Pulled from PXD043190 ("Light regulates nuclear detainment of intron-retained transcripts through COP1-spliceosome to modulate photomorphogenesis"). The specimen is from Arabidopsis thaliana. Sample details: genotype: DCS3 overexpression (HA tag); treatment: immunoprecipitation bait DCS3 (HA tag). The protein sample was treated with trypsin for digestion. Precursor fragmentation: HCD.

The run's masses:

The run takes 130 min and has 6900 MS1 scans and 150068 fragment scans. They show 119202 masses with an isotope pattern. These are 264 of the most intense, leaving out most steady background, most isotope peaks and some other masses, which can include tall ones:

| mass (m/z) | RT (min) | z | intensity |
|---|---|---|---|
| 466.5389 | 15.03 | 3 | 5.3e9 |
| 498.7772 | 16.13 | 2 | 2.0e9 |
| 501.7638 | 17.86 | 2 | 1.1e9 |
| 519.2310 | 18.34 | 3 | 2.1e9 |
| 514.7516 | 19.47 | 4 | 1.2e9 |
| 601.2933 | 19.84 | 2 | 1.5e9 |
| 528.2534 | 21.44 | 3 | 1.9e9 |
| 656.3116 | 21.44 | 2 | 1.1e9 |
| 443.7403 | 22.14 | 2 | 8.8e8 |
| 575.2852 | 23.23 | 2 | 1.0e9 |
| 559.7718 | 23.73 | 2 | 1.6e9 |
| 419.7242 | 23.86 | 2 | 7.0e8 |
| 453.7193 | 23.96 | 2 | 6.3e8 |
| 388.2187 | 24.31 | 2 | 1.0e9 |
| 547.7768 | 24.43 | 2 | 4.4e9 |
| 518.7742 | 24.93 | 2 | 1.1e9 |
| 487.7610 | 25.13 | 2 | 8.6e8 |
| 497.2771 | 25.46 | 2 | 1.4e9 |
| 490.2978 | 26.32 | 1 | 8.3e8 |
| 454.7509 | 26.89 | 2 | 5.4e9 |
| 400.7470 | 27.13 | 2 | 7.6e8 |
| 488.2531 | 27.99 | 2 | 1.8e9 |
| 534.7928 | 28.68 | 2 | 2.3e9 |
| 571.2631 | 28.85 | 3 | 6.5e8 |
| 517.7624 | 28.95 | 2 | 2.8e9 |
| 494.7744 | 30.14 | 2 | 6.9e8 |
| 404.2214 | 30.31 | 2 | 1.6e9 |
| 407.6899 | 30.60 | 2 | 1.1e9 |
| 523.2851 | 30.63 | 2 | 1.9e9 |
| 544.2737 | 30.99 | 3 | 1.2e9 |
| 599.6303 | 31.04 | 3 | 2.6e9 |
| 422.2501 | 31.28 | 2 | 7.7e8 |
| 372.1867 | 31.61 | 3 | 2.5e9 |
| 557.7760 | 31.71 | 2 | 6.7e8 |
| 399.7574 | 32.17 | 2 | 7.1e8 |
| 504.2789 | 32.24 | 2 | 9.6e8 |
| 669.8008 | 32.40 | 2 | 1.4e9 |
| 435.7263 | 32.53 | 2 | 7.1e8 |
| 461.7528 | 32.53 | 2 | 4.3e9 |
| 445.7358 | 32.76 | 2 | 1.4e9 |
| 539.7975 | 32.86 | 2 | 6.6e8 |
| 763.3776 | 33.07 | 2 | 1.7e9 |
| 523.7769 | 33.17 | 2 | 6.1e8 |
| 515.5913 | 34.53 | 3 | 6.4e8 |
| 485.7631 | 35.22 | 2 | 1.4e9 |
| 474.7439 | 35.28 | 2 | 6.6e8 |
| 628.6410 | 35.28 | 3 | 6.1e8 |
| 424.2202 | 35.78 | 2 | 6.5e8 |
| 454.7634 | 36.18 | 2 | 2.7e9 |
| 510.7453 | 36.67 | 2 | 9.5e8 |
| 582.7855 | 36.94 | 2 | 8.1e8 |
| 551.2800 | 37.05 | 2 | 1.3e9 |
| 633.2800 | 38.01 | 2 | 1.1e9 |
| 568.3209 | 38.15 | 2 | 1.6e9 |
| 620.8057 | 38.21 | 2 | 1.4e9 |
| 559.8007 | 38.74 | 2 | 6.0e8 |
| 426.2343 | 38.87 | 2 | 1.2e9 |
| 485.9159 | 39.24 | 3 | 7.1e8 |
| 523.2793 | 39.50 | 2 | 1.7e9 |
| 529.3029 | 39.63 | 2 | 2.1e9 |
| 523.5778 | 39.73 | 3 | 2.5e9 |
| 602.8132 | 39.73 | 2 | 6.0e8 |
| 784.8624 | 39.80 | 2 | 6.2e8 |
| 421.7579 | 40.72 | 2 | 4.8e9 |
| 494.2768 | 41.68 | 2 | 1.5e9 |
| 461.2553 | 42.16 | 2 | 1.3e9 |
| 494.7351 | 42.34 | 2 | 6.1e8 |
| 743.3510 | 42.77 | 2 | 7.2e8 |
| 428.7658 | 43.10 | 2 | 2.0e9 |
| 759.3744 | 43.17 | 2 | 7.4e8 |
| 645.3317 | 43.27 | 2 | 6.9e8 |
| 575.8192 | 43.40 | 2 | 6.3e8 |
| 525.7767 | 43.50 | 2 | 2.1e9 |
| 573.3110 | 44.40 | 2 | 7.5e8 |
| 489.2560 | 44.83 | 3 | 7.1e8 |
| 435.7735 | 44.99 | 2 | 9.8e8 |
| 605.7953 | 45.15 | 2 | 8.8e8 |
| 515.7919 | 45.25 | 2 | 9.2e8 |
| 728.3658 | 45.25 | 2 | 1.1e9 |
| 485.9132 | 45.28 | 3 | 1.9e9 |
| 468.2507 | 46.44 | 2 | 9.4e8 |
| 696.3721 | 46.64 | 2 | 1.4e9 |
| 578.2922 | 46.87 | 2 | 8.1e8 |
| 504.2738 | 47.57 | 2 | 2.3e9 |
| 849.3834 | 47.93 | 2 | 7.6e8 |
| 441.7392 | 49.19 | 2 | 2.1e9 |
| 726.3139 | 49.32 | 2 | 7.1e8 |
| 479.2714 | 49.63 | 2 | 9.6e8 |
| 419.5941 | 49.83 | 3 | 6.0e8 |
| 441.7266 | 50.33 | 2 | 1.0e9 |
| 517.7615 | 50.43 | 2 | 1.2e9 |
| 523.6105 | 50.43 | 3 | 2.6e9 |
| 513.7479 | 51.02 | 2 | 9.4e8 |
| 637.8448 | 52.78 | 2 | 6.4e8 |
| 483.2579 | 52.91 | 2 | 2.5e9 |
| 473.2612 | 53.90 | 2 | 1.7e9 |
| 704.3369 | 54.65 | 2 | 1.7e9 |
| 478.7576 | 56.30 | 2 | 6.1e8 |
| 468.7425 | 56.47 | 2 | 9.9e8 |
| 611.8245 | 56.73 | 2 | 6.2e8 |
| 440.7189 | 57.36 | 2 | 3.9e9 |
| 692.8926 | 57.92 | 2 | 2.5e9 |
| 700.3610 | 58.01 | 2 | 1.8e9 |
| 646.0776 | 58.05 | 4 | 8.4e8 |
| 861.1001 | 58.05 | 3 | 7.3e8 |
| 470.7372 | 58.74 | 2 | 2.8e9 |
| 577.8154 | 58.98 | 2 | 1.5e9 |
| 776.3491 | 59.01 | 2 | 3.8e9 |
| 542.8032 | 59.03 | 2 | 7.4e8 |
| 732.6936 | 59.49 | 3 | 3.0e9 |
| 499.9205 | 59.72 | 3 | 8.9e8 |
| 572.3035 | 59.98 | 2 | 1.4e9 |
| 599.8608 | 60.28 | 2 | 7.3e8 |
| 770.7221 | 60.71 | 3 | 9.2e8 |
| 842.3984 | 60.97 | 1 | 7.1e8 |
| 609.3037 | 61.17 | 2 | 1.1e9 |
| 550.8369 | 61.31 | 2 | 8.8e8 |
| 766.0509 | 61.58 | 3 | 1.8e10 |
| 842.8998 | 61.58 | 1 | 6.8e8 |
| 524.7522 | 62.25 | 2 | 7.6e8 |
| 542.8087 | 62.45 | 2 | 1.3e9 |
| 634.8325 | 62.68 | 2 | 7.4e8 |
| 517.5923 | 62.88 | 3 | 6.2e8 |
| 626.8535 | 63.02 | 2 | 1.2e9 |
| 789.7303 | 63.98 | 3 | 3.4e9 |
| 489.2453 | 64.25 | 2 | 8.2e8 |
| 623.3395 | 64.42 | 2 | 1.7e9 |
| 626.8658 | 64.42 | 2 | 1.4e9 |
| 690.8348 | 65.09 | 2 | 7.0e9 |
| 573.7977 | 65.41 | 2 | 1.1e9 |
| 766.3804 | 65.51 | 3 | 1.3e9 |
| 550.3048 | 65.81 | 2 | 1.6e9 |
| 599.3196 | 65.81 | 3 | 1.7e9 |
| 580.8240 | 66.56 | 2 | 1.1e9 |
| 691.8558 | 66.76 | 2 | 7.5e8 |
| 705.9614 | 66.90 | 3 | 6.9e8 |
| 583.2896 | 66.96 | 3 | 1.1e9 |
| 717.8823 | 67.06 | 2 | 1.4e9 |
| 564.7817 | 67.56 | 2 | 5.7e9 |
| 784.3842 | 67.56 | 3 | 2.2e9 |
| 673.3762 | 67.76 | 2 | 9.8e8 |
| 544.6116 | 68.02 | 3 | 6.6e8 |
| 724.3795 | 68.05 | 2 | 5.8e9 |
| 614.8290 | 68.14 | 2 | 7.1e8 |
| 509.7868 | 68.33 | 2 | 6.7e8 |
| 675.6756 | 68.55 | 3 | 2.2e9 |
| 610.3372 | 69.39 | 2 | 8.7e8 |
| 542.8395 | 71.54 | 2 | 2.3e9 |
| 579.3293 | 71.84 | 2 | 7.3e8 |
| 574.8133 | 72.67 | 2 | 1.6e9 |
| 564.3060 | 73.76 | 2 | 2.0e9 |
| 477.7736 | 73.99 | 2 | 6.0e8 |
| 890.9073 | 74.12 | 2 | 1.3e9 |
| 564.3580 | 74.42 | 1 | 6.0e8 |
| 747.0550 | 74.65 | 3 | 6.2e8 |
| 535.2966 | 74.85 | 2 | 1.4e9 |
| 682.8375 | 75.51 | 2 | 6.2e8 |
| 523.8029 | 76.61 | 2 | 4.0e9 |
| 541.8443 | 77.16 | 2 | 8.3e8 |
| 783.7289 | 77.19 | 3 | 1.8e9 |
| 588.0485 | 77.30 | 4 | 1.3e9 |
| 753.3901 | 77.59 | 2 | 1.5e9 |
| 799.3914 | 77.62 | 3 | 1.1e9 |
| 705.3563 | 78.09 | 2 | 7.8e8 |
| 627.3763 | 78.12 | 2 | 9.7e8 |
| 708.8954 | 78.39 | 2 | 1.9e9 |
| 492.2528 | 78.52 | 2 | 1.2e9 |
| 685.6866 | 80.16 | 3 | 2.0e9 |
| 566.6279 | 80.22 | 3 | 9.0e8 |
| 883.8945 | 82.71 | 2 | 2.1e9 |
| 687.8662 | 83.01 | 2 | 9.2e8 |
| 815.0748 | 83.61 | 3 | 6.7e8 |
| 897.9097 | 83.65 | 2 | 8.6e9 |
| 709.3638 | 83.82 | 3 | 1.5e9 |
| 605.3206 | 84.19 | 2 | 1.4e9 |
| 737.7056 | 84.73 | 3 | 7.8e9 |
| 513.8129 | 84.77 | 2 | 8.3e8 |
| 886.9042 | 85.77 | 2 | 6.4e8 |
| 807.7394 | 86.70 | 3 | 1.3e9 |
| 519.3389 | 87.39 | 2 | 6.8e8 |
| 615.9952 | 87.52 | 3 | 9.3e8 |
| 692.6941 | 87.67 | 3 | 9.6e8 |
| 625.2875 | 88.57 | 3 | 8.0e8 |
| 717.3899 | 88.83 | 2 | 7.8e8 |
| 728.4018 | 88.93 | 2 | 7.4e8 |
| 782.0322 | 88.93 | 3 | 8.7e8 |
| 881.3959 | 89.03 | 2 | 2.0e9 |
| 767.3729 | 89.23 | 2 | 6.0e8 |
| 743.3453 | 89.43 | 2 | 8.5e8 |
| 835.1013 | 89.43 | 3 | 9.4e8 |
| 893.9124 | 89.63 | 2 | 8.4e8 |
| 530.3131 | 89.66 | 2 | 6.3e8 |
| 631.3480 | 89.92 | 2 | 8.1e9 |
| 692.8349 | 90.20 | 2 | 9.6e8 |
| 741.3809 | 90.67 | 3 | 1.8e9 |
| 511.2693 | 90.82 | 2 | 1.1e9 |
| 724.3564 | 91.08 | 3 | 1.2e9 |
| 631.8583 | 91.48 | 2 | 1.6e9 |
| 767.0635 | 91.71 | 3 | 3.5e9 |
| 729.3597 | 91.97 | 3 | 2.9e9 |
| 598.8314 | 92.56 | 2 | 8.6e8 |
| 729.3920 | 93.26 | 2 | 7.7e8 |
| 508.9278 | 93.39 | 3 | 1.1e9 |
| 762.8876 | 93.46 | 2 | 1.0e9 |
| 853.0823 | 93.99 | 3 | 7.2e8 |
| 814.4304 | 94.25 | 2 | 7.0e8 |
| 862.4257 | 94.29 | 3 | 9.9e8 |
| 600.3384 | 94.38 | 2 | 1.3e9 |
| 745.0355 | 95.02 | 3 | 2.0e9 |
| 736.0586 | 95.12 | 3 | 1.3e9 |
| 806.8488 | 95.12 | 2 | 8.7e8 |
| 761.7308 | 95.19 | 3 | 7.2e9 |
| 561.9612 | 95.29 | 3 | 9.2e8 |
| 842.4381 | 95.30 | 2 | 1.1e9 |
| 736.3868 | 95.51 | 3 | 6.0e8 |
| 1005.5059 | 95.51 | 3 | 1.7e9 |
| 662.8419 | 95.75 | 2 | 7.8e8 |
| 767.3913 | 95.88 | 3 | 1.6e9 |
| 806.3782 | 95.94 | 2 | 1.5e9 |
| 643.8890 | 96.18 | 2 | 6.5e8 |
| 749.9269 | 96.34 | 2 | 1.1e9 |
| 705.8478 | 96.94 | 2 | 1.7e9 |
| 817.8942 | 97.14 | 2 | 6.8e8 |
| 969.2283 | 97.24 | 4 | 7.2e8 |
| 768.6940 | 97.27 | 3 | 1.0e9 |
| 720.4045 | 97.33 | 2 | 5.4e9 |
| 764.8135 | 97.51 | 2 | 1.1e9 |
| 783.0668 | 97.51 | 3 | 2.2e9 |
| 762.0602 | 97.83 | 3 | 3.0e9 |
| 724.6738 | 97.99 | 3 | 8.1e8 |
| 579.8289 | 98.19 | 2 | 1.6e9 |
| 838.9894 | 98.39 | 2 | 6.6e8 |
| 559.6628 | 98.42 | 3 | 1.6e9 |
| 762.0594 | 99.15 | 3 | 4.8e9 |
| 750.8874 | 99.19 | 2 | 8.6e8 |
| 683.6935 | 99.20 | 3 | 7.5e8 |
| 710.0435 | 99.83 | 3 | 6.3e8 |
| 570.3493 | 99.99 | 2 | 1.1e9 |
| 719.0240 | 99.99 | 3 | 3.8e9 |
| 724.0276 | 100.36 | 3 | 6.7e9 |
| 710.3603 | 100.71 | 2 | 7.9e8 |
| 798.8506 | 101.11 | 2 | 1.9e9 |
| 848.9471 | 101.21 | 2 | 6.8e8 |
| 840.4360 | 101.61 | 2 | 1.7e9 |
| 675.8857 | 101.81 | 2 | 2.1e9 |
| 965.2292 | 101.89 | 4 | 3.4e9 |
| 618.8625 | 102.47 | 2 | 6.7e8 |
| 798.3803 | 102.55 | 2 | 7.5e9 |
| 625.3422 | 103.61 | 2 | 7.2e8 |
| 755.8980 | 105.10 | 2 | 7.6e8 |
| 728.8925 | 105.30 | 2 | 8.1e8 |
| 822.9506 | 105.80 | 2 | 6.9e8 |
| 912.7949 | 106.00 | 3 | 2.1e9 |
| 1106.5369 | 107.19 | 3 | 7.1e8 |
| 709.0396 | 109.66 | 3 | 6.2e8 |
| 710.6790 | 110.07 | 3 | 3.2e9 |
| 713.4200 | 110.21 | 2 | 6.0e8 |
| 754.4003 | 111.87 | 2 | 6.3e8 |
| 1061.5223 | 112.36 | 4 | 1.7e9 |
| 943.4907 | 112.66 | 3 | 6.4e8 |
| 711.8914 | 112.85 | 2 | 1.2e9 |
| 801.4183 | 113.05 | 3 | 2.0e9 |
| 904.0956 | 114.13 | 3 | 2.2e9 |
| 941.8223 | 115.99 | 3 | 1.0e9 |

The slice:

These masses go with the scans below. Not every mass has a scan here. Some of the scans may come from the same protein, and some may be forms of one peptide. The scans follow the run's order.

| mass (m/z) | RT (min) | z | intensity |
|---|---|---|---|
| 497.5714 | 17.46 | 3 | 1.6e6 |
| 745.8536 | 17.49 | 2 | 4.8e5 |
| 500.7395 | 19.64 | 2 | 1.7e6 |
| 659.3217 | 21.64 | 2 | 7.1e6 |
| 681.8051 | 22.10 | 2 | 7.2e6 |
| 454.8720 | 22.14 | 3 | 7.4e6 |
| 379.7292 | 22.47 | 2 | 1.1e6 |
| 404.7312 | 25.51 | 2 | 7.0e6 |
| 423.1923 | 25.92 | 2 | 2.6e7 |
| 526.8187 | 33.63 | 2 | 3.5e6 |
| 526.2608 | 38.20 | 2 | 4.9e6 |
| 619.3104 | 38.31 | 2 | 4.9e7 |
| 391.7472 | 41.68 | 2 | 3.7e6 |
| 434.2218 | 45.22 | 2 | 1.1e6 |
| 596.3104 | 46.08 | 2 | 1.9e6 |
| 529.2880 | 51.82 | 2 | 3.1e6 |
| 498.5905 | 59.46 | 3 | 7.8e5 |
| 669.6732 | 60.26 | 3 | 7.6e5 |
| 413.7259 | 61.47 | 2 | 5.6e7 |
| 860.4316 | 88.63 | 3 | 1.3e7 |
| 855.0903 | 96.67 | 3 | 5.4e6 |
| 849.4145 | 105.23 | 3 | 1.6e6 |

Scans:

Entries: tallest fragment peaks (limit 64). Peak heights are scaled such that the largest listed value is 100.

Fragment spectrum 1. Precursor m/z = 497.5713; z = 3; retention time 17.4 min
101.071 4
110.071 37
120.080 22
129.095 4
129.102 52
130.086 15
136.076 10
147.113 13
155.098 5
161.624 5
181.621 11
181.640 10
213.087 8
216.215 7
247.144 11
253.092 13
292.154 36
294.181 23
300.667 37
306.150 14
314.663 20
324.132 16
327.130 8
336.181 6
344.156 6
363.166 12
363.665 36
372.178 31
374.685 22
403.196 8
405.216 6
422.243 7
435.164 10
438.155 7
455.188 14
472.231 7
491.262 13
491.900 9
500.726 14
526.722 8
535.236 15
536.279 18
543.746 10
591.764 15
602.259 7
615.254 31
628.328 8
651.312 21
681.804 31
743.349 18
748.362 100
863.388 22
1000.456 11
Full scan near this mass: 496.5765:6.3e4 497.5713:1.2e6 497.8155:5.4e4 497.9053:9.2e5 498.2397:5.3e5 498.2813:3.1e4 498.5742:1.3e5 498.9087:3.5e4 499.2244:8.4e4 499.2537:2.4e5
Best candidate: KYQAHDPDNQFK
Conf.: 0.99
Source protein: Small ribosomal subunit protein uS17c (RPS17, P16180)
What each peak is:
748.36	y6
129.10	y1-18
110.07	immonium H
363.67	b6-17^2
681.80	y11^2
372.18	b6^2
294.18	y2
120.08	immonium F
863.39	y7
374.69	y6^2
651.31	y5
314.66	b5^2
743.35	b6
536.28	y4
324.13	internal AHD
591.76	y10-17^2
130.09	y1-17
535.24	b9^2
306.15	b5-17^2
455.19	internal PDNQ
500.73	y8^2
253.09	internal HD
147.11	y1
491.26	b4
363.17	b6-18^2
1000.46	y8
136.08	immonium Y
491.90	precursor-17^3
628.33	b5
327.13	internal PDN
403.20	b3-17
526.72	b9-17^2
213.09	internal DP
602.26	internal PDNQF
422.24	y3
405.22	y3-17
101.07	immonium Q

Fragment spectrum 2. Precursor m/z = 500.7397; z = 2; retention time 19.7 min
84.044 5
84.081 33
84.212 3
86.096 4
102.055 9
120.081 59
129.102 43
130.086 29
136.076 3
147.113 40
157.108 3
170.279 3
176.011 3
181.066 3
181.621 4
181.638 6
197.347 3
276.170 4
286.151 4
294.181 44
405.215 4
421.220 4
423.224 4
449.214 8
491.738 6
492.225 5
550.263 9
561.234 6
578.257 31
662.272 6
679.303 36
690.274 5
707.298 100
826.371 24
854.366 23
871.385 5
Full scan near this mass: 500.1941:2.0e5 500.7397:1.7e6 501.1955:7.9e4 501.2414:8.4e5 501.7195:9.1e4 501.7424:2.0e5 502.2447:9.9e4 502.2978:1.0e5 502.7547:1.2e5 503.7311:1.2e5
Best candidate: REYEEFK
Conf.: 0.99
Source protein: Cellulose synthase A catalytic subunit 3 [UDP-forming] (CESA3, Q941L0) (or a close relative)
What each peak is:
707.30	b5
120.08	immonium F
294.18	y2
129.10	y1-18
147.11	y1
679.30	a5
84.08	immonium K-17
578.26	b4
130.09	y1-17
826.37	a6
854.37	b6
102.06	immonium E
550.26	a4
449.21	b3
561.23	b4-17
491.74	precursor-18^2
690.27	b5-17
84.04	immonium E-18
492.23	precursor-17^2
405.22	y3-18
423.22	y3
276.17	y2-18
421.22	a3
286.15	b2
136.08	immonium Y

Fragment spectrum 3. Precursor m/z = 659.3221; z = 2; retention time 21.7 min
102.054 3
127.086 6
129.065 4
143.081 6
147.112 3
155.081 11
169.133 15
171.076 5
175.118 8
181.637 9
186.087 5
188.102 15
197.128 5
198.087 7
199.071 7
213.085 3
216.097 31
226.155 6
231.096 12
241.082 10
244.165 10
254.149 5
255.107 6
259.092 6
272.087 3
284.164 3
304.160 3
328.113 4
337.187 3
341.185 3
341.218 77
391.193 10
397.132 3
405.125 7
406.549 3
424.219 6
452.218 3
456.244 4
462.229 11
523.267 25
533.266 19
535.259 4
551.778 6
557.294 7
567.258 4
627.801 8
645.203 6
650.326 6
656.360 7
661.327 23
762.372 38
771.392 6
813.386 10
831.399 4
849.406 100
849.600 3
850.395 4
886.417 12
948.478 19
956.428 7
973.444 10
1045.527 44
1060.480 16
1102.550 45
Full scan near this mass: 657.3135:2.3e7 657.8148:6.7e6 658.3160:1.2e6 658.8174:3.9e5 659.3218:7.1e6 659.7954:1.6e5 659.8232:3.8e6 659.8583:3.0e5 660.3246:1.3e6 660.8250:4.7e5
Best candidate: NTGPVSTQAASER
Conf.: 0.99
Source protein: Cellulose synthase A catalytic subunit 3 [UDP-forming] (CESA3, Q941L0)
What each peak is:
849.41	y8
1102.55	y11
1045.53	y10
762.37	y7
216.10	b2
523.27	y10^2
661.33	y6
533.27	y5
948.48	y9
169.13	internal PV-28
188.10	a2
155.08	internal GP
462.23	y4
391.19	y3
175.12	y1
198.09	b2-18
199.07	b2-17
551.78	y11^2
127.09	internal GP-28
255.11	b3-18
143.08	internal AA
254.15	internal GPV
197.13	internal PV
831.40	y8-18
304.16	y2
452.22	b5-17
341.19	internal GPVS
102.05	immonium E

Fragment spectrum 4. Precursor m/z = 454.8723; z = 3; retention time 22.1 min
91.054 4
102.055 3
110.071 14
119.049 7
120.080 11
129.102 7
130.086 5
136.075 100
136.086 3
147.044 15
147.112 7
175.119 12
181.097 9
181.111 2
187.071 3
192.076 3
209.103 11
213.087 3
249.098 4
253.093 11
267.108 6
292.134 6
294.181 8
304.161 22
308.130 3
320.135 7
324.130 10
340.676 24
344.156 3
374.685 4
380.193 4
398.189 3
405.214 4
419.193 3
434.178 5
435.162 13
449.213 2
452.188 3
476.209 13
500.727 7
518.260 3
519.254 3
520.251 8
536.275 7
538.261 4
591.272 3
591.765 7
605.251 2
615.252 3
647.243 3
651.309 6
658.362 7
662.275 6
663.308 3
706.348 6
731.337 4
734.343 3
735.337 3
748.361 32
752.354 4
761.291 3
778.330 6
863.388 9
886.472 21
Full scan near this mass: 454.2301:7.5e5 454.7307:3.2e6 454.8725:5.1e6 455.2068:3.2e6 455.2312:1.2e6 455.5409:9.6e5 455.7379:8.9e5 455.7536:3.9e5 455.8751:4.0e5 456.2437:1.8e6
Compared with scan 1, this peptide measures about 128.10 Da lighter. Shared peaks include that scan's y1, y2, y5, y6, y6^2, y7 and y8^2. Shifted by that mass, divided by the ion's charge: scan 1's b6 to 615.25 (b5 here), b6^2 to 308.13 (b5^2 here).
Best candidate: YQAHDPDNQFK
Conf.: 0.99
Source protein: Small ribosomal subunit protein uS17c (RPS17, P16180)
What each peak is:
136.08	immonium Y
748.36	y6
110.07	immonium H
120.08	immonium F
253.09	internal HD
209.10	internal AH
324.13	internal AHD
863.39	y7
294.18	y2
500.73	y8^2
147.11	y1
591.77	y10-17^2
129.10	y1-18
651.31	y5
130.09	y1-17
374.69	y6^2
731.34	y6-17
405.21	y3-17
615.25	b5
591.27	y10-18^2
519.25	y4-17
308.13	b5^2
213.09	internal DP
452.19	internal QAHD

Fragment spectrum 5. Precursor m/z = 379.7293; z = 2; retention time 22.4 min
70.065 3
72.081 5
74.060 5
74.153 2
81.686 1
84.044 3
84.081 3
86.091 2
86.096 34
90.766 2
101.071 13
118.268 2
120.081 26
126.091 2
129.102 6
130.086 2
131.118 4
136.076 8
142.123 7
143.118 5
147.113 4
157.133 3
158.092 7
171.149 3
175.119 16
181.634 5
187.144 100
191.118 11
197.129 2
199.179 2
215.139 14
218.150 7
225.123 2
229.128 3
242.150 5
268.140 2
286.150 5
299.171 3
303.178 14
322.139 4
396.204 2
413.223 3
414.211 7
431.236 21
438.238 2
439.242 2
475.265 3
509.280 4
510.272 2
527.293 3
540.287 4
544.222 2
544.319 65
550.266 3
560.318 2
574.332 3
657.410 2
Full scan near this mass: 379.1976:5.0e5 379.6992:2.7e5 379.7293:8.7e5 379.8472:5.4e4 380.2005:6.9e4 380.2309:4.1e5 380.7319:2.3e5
Best candidate: TILQGAR
Conf.: 0.95
Source protein: Early nodulin-93 (At5g25940, A0A178U994)
What each peak is:
187.14	a2
544.32	y5
86.10	immonium L/I
431.24	y4
175.12	y1
215.14	b2
303.18	y3
101.07	immonium Q
158.09	y1-17
414.21	y4-17
286.15	y3-17
74.06	a1
242.15	internal LQ
84.04	immonium Q-17
413.22	y4-18
299.17	internal LQG
229.13	y2-17
527.29	y5-17
197.13	b2-18
657.41	y6

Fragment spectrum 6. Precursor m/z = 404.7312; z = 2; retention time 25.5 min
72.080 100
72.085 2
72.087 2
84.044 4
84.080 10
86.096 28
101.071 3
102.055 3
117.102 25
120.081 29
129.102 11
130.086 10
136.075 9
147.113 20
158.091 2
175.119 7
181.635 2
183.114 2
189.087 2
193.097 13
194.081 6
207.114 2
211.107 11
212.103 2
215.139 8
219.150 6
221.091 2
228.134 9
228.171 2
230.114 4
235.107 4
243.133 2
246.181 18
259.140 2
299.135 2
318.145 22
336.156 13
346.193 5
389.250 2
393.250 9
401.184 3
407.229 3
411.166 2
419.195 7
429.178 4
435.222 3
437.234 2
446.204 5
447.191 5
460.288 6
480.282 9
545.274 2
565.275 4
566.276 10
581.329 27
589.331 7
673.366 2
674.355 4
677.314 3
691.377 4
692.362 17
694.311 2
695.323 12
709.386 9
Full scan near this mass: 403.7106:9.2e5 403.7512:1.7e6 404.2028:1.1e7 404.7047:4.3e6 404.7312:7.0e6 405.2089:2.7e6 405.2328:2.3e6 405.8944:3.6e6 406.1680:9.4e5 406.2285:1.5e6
Best candidate: VQTSFVK
Conf.: 0.99
Source protein: Cellulose synthase A catalytic subunit 3 [UDP-forming] (CESA3, Q941L0)
What each peak is:
72.08	immonium V
120.08	immonium F
581.33	y5
318.15	internal TSF-18
147.11	y1
246.18	y2
692.36	y6-17
336.16	internal TSF
211.11	b2-17
129.10	y1-18
130.09	y1-17
84.08	immonium K-17
480.28	y4
709.39	y6
228.13	b2
393.25	y3
346.19	y6-18^2
691.38	y6-18
230.11	internal QT
84.04	immonium Q-17
235.11	internal SF
435.22	internal TSFV
101.07	immonium Q
545.27	b5-18
207.11	internal SF-28
212.10	internal QT-18
189.09	internal TS
228.17	y2-18

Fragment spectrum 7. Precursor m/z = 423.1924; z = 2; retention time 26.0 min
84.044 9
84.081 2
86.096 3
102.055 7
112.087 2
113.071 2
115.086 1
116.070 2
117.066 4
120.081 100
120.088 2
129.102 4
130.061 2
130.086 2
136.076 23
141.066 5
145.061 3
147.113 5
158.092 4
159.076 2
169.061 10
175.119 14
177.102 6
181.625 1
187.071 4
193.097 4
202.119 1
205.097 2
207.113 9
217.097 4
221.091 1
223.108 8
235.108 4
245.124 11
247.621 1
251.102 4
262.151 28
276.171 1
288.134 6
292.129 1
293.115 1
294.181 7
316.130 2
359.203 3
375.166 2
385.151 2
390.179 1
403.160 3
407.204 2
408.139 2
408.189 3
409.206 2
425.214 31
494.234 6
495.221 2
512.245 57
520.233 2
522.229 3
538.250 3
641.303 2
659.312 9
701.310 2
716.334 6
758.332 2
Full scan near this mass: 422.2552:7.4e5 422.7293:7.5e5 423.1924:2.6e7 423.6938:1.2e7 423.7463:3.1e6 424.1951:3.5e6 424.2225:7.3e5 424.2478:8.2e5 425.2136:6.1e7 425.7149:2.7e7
Best candidate: EGFSYSR
Conf.: 0.99
Source protein: Protein THYLAKOID FORMATION 1, chloroplastic (THF1, Q9SKT0)
What each peak is:
120.08	immonium F
512.25	y4
425.21	y3
262.15	y2
136.08	immonium Y
175.12	y1
245.12	y2-17
169.06	b2-18
207.11	internal FS-28
84.04	immonium E-18
659.31	y5
223.11	internal SY-28
102.06	a1
494.23	y4-18
177.10	internal GF-28
716.33	y6
235.11	internal FS
187.07	b2
158.09	y1-17
251.10	internal SY
217.10	internal FS-18
403.16	b4-18
408.19	y3-17
316.13	b3-18
495.22	y4-17
159.08	a2
205.10	internal GF
407.20	y3-18
641.30	y5-18
112.09	immonium R-17
292.13	internal GFS
247.62	y4-18^2

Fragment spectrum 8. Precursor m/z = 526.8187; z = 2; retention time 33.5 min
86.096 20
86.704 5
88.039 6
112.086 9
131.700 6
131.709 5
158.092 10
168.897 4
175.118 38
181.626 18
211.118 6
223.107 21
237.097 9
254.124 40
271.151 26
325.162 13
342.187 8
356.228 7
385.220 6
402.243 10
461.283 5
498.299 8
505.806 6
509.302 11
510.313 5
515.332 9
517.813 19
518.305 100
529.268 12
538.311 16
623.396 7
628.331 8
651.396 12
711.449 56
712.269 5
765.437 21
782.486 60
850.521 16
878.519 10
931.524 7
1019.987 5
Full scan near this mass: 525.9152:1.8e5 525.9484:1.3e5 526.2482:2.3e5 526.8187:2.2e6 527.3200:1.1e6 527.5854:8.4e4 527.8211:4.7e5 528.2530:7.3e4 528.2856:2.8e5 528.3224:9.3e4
Best candidate: NRAPVLGGLR
Conf.: 0.99
Source protein: Zinc finger CCCH domain-containing protein 58 (At5g18550, Q6NPN3)
What each peak is:
518.31	precursor-17^2
782.49	y8
711.45	y7
254.12	b2-17
175.12	y1
271.15	b2
765.44	b8
86.10	immonium L/I
517.81	precursor-18^2
538.31	b5
850.52	a9
325.16	b3-17
651.40	b6
158.09	y1-17
878.52	b9
402.24	y4
515.33	y5
112.09	immonium R-17
342.19	b3
498.30	y5-17
356.23	y7^2
623.40	a6
385.22	y4-17
461.28	y9-17^2
510.31	a5

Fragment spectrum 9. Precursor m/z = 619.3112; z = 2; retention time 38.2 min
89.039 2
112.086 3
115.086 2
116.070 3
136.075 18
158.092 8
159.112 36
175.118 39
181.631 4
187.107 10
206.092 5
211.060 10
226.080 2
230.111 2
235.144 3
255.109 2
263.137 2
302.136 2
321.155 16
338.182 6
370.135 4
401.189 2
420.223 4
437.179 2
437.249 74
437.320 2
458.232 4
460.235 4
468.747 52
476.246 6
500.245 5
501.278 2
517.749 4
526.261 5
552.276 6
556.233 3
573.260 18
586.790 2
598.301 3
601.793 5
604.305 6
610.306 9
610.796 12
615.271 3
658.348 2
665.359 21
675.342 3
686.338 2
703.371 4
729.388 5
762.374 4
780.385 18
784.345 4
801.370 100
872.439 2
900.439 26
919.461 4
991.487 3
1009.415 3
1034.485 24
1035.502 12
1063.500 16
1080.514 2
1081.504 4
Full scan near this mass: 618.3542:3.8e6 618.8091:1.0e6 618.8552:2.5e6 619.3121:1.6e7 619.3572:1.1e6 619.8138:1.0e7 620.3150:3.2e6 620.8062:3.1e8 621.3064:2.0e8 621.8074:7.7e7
Best candidate: SVDRDLDVYR
Conf.: 0.99
Source protein: Protein THYLAKOID FORMATION 1, chloroplastic (THF1, Q9SKT0)
What each peak is:
801.37	b7
437.25	y3
468.75	y7^2
175.12	y1
159.11	a2
900.44	b8
1034.49	y8-17
665.36	y5
780.39	y6
136.08	immonium Y
573.26	b5
321.16	y2-17
1063.50	b9
610.80	precursor-17^2
1035.50	a9
187.11	b2
610.31	precursor-18^2
158.09	y1-17
552.28	y4
338.18	y2
500.25	internal DRDL
526.26	y8^2
458.23	b4
517.75	y8-17^2
919.46	y7-17
460.24	y7-17^2
762.37	y6-18
784.35	b7-17
420.22	y3-17
112.09	immonium R-17
556.23	b5-17
235.14	internal VY-28
401.19	b7^2
302.14	b3
872.44	a8
263.14	internal VY
686.34	b6
658.35	a6

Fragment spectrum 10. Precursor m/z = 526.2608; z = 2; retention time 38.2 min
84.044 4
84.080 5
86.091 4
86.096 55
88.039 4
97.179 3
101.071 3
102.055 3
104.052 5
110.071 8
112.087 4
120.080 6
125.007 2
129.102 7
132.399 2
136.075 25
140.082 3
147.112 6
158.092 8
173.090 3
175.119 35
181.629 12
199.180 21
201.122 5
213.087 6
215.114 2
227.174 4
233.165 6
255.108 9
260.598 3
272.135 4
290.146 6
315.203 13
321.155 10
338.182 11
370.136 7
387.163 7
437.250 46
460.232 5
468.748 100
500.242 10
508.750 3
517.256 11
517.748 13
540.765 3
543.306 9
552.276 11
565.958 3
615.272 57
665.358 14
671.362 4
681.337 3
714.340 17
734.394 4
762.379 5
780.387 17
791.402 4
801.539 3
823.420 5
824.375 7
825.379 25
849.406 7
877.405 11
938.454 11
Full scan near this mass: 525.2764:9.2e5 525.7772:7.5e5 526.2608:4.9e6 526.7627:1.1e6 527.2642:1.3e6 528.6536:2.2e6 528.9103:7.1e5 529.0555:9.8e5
Relative to scan 9, the neutral mass is about 186.10 Da lighter. Shared peaks include that scan's y1, y2, y3, y4, y5, y6 and y7^2. Shifted by that mass: that scan's b4 to 272.14 (b2 here), b5 to 387.16 (b3 here), b6 to 500.24 (b4 here), b7 to 615.27 (b5 here), b8 to 714.34 (b6 here).
Best candidate: DRDLDVYR
Conf.: 0.99
Source protein: Protein THYLAKOID FORMATION 1, chloroplastic (THF1, Q9SKT0)
What each peak is:
468.75	y7^2
615.27	b5
86.10	immonium L/I
437.25	y3
175.12	y1
136.08	immonium Y
714.34	b6
780.39	y6
665.36	y5
517.75	precursor-17^2
517.26	precursor-18^2
338.18	y2
877.41	b7
552.28	y4
500.24	b4
321.16	y2-17
255.11	b2-17
158.09	y1-17
387.16	b3
849.41	a7
370.14	b3-17
460.23	y7-17^2
762.38	y6-18
272.14	b2
88.04	a1
112.09	immonium R-17

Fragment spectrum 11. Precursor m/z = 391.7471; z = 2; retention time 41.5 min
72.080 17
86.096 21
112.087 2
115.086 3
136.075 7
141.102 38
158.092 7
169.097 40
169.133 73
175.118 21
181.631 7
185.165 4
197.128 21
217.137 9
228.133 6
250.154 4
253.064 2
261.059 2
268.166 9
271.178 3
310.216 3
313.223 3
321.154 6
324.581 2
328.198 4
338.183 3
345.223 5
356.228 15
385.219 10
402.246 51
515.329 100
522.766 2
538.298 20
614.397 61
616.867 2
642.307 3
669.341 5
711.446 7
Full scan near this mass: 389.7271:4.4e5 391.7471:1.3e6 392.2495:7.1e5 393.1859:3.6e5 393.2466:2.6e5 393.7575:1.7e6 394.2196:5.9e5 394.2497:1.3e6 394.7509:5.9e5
Compared with scan 8, the neutral mass is about 270.14 Da lighter. Recurring here: that scan's y1, y4, y5, y7 and y7^2. Shifted by that mass: that scan's b5 to 268.17 (b3 here).
Best candidate: APVLGGLR
Conf.: 0.99
Source protein: Zinc finger CCCH domain-containing protein 58 (At5g18550, Q6NPN3)
What each peak is:
515.33	y5
169.13	internal PV-28
614.40	y6
402.25	y4
169.10	b2
141.10	a2
197.13	internal PV
86.10	immonium L/I
175.12	y1
72.08	immonium V
356.23	y7^2
385.22	y4-17
268.17	b3
158.09	y1-17
711.45	y7
228.13	internal LGG
345.22	y3
250.15	b3-18
328.20	y3-17
271.18	y2-17
112.09	immonium R-17

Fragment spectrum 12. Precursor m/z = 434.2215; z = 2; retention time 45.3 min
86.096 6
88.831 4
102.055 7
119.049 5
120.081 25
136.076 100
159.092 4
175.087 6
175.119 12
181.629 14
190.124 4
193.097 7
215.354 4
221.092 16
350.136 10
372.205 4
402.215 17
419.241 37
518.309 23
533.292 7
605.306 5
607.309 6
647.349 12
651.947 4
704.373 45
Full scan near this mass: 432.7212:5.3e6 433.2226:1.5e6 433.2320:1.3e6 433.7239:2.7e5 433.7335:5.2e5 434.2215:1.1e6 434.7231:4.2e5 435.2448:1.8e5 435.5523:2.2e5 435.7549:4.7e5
Best candidate: YGEVPFR
Conf.: 0.99
Source protein: Lysine-specific demethylase JMJ21 (JMJ21, Q9M9E8)
What each peak is:
136.08	immonium Y
704.37	y6
419.24	y3
120.08	immonium F
518.31	y4
402.22	y3-17
221.09	b2
175.12	y1
647.35	y5
350.14	b3
102.06	immonium E
193.10	a2

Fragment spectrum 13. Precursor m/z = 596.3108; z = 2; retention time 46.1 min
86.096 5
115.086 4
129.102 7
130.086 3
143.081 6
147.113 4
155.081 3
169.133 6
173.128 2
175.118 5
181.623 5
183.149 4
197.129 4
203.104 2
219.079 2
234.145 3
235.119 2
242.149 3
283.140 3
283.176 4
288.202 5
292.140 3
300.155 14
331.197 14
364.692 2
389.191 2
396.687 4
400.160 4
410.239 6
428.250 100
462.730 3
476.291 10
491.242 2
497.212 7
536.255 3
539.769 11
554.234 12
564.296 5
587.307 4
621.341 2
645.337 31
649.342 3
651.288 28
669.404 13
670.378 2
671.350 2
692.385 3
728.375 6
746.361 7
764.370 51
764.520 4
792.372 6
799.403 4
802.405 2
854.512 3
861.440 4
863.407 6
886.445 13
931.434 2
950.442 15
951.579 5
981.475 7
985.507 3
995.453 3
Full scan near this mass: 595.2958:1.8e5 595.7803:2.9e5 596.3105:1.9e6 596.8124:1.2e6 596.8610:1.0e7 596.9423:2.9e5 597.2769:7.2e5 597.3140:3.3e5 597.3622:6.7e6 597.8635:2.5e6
Best candidate: LPGPHFDPPSK
Conf.: 0.99
Source protein: hypothetical protein (At1g64850, A0A178WGJ4)
What each peak is:
428.25	y4
764.37	b7
651.29	internal PGPHFD
331.20	y3
539.77	y10^2
981.48	y9
746.36	b7-18
497.21	internal PHFD
129.10	y1-18
410.24	y4-18
86.10	immonium L/I
400.16	internal HFD
147.11	y1
183.15	a2
587.31	precursor-18^2
130.09	y1-17
234.15	y2
649.34	b6
292.14	internal GPH
155.08	internal PG
462.73	y8^2
235.12	internal PH
491.24	y9^2
389.19	internal PGPH

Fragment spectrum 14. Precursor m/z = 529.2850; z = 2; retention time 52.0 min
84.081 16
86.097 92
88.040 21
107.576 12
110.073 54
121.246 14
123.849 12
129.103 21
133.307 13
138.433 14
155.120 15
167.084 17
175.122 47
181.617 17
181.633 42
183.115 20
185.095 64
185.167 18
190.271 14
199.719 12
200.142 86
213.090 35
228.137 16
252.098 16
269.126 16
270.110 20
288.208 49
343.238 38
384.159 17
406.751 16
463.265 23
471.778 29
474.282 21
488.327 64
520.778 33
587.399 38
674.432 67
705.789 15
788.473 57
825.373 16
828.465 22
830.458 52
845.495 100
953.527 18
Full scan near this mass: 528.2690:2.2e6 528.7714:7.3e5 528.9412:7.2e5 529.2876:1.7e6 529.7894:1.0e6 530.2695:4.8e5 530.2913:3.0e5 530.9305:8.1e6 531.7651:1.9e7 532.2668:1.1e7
Best candidate: DPGNSVSLLR
Conf.: 0.99
Source protein: Homeobox-leucine zipper protein MERISTEM L1 (ATML1, Q8RWU4)
What each peak is:
845.50	y8
86.10	immonium L/I
674.43	y6
185.10	a2
488.33	y4
788.47	y7
288.21	y2
175.12	y1
587.40	y5
213.09	b2
520.78	precursor-17^2
471.78	y9^2
463.27	y9-17^2
828.47	y8-17
88.04	a1
270.11	b3
384.16	b4
252.10	b3-18

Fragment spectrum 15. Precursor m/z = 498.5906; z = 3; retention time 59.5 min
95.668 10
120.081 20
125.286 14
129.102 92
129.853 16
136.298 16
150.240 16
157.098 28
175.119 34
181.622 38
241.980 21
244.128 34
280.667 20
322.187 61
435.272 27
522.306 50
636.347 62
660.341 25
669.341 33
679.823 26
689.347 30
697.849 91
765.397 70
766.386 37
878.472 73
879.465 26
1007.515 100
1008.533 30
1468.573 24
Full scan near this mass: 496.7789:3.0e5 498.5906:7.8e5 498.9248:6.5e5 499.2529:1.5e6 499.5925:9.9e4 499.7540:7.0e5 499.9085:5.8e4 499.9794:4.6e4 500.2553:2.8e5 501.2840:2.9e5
Best candidate: VGSDKELENSLFR
Conf.: 0.99
Source protein: Sugar transporter ERD6-like 17 (SFP1, Q94CI7)
What each peak is:
1007.52	y8
129.10	a2
697.85	y12^2
878.47	y7
765.40	y6
636.35	y5
322.19	y2
522.31	y4
244.13	b3
175.12	y1
669.34	y11^2
157.10	b2
435.27	y3
120.08	immonium F

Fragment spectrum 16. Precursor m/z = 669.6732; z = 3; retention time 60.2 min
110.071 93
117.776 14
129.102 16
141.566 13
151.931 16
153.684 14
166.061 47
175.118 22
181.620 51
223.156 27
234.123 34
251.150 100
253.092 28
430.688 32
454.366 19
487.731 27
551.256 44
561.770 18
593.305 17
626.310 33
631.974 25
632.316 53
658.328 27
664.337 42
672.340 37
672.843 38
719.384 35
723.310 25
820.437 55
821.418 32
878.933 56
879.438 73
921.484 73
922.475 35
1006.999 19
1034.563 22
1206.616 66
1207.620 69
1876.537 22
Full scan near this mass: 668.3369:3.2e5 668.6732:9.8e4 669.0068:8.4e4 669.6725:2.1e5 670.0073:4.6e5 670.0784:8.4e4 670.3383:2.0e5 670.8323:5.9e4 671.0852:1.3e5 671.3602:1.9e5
Best candidate: LHDGGLAHGDLTTSNMLVR
Conf.: 0.99
Source protein: Beta-D-xylosidase (AT9943_LOCUS20117, A0A7G2FHC2)
What each peak is:
251.15	b2
110.07	immonium H
879.44	y17^2 iso1
921.48	y8
1207.62	y11 iso1
1206.62	y11
878.93	y17^2
820.44	y7
664.34	b7
672.84	y12^2 iso1
672.34	y12^2
719.38	y6
821.42	y16^2
253.09	internal HD
223.16	a2
631.97	y18^3
175.12	y1
1034.56	y9
593.31	b6

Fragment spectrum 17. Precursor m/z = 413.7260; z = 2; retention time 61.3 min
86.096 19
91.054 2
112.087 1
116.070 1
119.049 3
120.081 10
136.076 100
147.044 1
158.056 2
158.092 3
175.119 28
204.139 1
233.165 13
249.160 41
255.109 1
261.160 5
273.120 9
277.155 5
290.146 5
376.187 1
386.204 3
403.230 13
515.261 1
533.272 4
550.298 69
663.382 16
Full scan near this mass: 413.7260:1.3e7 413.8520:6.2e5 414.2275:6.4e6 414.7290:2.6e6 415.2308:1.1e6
Best candidate: YIFANAK
Conf.: 0.95
Source protein: Putative F-box/FBD/LRR-repeat protein At5g52460 (EDA41, Q9FHB5)
What each peak is:
136.08	immonium Y
550.30	y5
249.16	a2
86.10	immonium L/I
663.38	y6
403.23	y4
233.17	internal IF-28
120.08	immonium F
277.16	b2
261.16	internal IF
533.27	y5-17
386.20	y4-17

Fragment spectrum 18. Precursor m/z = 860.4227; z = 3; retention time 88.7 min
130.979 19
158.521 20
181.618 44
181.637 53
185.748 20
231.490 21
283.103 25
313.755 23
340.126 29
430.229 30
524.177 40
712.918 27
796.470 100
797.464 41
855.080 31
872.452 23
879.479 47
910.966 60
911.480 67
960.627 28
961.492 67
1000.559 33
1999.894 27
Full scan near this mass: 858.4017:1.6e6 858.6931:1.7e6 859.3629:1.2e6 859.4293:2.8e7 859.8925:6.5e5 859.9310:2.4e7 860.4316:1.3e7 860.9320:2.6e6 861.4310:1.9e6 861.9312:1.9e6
Best candidate: QGGGGDSVTPVSLNYM(ox)GFPLRPGEK
Conf.: 0.60
Source protein: Zinc finger CCCH domain-containing protein 58 (At5g18550, Q6NPN3), if the peptide is right
What each peak is:
796.47	y7
961.49	y17^2
910.97	y16^2
1000.56	y9
430.23	y4
340.13	b5-17
283.10	b4-17

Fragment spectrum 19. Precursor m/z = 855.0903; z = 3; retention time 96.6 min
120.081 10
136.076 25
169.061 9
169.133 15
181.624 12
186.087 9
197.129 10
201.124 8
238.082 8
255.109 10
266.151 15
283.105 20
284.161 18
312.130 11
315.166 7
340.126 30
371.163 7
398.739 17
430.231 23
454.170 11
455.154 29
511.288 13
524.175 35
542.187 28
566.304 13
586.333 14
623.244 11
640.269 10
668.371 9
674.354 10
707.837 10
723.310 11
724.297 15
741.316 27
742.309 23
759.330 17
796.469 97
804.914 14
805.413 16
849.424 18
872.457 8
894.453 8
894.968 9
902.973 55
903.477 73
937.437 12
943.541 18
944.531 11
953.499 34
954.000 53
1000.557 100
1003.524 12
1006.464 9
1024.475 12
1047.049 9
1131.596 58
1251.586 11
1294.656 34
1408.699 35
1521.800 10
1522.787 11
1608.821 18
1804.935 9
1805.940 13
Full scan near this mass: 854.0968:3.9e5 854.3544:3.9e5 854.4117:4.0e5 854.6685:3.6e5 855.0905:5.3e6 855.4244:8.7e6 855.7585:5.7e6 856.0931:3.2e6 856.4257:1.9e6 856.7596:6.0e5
Best candidate: QGGGGDSVTPVSLNYMGFPLRPGEK
Conf.: 0.99
Source protein: Zinc finger CCCH domain-containing protein 58 (At5g18550, Q6NPN3)
What each peak is:
1000.56	y9
796.47	y7
903.48	y16^2 iso1
1131.60	y10
902.97	y16^2
954.00	y17^2 iso1
1408.70	y12
953.50	y17^2
1294.66	y11
340.13	b5-17
455.15	b6-17
542.19	b7-17
741.32	b9-18
136.08	immonium Y
742.31	b9-17
430.23	y4
283.11	b4-17
1608.82	y14
849.42	precursor-17^3
284.16	internal PVS
943.54	y8
398.74	y7^2
759.33	b9
805.41	y14^2 iso1
169.13	internal PV-28
266.15	internal PVS-18
586.33	y5
804.91	y14^2
1805.94	y16 iso1
511.29	internal PVSLN
566.30	y10^2
1024.48	b12-18
937.44	b11-18
1251.59	b14-18
454.17	b6-18
640.27	b8-18
674.35	internal PVSLNY
120.08	immonium F
197.13	internal PV
1521.80	y13
169.06	b2-17
1804.94	y16
186.09	b2
201.12	internal VT
894.45	y16-17^2
315.17	y3-18

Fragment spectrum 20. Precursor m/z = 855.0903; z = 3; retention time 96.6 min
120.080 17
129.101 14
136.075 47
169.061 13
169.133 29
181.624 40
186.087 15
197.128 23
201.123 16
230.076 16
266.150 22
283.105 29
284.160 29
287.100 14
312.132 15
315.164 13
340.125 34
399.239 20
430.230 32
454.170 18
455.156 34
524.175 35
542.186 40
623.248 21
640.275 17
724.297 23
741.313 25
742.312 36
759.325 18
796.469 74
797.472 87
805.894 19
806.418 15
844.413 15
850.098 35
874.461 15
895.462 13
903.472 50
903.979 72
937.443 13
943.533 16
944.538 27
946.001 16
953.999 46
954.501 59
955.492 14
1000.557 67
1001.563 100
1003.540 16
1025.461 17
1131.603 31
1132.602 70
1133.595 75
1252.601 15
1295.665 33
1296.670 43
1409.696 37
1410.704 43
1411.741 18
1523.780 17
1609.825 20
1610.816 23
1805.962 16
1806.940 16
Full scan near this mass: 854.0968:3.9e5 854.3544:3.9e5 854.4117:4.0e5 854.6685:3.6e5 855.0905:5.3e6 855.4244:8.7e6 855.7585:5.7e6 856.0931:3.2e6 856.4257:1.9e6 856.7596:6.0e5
Same precursor as scan 19 and at about the same time. Shared peaks include scan 19's b2, b9, y4, y7, y8, y9 and y10.
Best candidate: QGGGGDSVTPVSLNYMGFPLRPGEK
Conf.: 0.90
Source protein: Zinc finger CCCH domain-containing protein 58 (At5g18550, Q6NPN3)
What each peak is:
796.47	y7
1000.56	y9
136.08	immonium Y
542.19	b7-17
340.13	b5-17
455.16	b6-17
430.23	y4
1131.60	y10
283.11	b4-17
284.16	internal PVS
741.31	b9-18
266.15	internal PVS-18
759.33	b9
454.17	b6-18
640.28	b8-18
120.08	immonium F
1025.46	b12-17
943.53	y8
230.08	internal GGD
186.09	b2
287.10	internal GGGD
129.10	y1-18
169.06	b2-17
937.44	b11-18
315.16	y3-18

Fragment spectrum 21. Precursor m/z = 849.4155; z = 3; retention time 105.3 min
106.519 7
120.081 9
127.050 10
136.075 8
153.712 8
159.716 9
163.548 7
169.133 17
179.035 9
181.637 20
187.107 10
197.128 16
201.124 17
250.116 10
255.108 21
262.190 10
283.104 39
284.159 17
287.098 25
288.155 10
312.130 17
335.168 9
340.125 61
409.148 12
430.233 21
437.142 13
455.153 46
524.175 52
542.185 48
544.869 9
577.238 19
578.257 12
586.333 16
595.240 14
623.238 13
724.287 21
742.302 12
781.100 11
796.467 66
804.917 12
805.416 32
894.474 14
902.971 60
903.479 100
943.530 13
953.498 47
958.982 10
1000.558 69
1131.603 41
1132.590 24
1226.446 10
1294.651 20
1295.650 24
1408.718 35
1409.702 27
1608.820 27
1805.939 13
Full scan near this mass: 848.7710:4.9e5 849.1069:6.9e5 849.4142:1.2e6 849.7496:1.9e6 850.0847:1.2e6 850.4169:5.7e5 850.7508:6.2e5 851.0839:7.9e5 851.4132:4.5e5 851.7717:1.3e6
Relative to scan 19, this peptide measures about 17.02 Da lighter. The peaks in common include scan 19's y9, y10, y11, y12, y14, y14^2, y16^2 and y17^2. Moved by the same mass: scan 19's b9 to 742.30.
Best candidate: (pyro)-QGGGGDSVTPVSLNYMGFPLRPGEK
Conf.: 0.99
Source protein: Zinc finger CCCH domain-containing protein 58 (At5g18550, Q6NPN3)
What each peak is:
903.48	y16^2 iso1
1000.56	y9
796.47	y7
340.13	b5
902.97	y16^2
524.18	b7-18
542.19	b7
953.50	y17^2
455.15	b6
1131.60	y10
283.10	b4
1408.72	y12
1608.82	y14
287.10	internal GGGD
1295.65	y11 iso1
724.29	b9-18
255.11	a4
430.23	y4
1294.65	y11
284.16	internal PVS
169.13	internal PV-28
201.12	internal VT
312.13	a5
197.13	internal PV
586.33	y5
894.47	y16-17^2
623.24	b8-18
943.53	y8
437.14	b6-18
804.92	y14^2
742.30	b9
288.16	internal SVT
187.11	internal SV
120.08	immonium F
136.08	immonium Y

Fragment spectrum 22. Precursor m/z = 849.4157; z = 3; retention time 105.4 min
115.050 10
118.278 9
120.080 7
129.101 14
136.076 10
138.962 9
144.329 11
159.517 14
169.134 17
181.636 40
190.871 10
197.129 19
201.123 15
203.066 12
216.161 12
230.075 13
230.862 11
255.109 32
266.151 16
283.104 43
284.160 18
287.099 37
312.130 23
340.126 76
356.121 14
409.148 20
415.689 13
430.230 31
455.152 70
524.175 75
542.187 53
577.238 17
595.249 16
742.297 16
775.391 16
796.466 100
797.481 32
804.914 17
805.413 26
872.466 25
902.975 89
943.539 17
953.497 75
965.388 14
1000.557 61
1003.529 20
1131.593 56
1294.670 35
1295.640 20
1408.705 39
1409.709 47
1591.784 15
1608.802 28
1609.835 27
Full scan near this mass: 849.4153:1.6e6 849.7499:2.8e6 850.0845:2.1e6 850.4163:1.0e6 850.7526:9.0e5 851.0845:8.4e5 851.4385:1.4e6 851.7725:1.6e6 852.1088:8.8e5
Same precursor as scan 21 and at about the same time. Shared peaks include that scan's y9, y10, y11, y12, y14, y14^2, y16^2 and y17^2.
Best candidate: (pyro)-QGGGGDSVTPVSLNYMGFPLRPGEK
Conf.: 0.99
Source protein: Zinc finger CCCH domain-containing protein 58 (At5g18550, Q6NPN3)
What each peak is:
796.47	y7
902.98	y16^2
340.13	b5
524.18	b7-18
953.50	y17^2
455.15	b6
1000.56	y9
1131.59	y10
542.19	b7
1409.71	y12 iso1
283.10	b4
1408.71	y12
287.10	internal GGGD
1294.67	y11
255.11	a4
430.23	y4
1608.80	y14
805.41	y14^2 iso1
312.13	a5
197.13	internal PV
284.16	internal PVS
943.54	y8
169.13	internal PV-28
804.91	y14^2
742.30	b9
266.15	internal PVS-18
201.12	internal VT
1591.78	y14-17
129.10	y1-18
230.08	internal GGD
203.07	internal DS
115.05	internal GG
136.08	immonium Y
120.08	immonium F

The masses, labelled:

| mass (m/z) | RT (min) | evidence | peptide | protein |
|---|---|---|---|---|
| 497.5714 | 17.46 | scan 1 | KYQAHDPDNQFK | RPS17 |
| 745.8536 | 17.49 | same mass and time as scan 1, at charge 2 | KYQAHDPDNQFK | RPS17 |
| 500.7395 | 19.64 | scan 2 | REYEEFK | CESA3 (or a close relative) |
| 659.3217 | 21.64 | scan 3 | NTGPVSTQAASER | CESA3 |
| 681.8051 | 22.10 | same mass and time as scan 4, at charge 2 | YQAHDPDNQFK | RPS17 |
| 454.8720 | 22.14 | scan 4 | YQAHDPDNQFK | RPS17 |
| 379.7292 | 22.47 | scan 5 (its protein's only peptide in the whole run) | TILQGAR | Early nodulin-93 (A0A178U994) (rests on one peptide) |
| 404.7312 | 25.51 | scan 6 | VQTSFVK | CESA3 |
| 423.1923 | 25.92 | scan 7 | EGFSYSR | THF1 |
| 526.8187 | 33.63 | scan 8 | NRAPVLGGLR | At5g18550 |
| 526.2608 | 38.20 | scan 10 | DRDLDVYR | THF1 |
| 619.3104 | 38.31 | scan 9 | SVDRDLDVYR | THF1 |
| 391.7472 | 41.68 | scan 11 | APVLGGLR | At5g18550 |
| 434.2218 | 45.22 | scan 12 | YGEVPFR | JMJ21 |
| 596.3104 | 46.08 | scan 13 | LPGPHFDPPSK | hypothetical protein (A0A178WGJ4) |
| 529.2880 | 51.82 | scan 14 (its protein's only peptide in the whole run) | DPGNSVSLLR | ATML1 (rests on one peptide) |
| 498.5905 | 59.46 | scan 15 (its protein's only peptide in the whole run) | VGSDKELENSLFR | SFP1 (rests on one peptide) |
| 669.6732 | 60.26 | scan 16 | LHDGGLAHGDLTTSNMLVR | Beta-D-xylosidase (A0A7G2FHC2) |
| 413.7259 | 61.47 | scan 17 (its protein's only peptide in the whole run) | YIFANAK | EDA41 (rests on one peptide) |
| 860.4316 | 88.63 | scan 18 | QGGGGDSVTPVSLNYM(ox)GFPLRPGEK (uncertain) | At5g18550, if the peptide is right |
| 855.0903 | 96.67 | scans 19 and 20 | QGGGGDSVTPVSLNYMGFPLRPGEK | At5g18550 |
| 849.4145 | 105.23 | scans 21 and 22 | (pyro)-QGGGGDSVTPVSLNYMGFPLRPGEK | At5g18550 |

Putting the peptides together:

- Scans 1 and 4: 2 peptides of Small ribosomal subunit protein uS17c (RPS17, P16180). These scans cover residues 88-99 of its 149 residues.
- Scans 2, 3 and 6: 3 peptides of Cellulose synthase A catalytic subunit 3 [UDP-forming] (CESA3, Q941L0). These scans cover residues 206-218, 428-434 and 441-447 of its 1065 residues. 1 of the peptides could also come from a close relative.
- Scans 7, 9 and 10: 3 peptides of Protein THYLAKOID FORMATION 1, chloroplastic (THF1, Q9SKT0). These scans cover residues 195-201 and 235-244 of its 300 residues.
- Scans 8, 11, 19, 20, 21 and 22: 3 peptides of Zinc finger CCCH domain-containing protein 58 (At5g18550, Q6NPN3). These scans cover residues 79-88 and 125-149 of its 465 residues. Scan 18 may belong here too.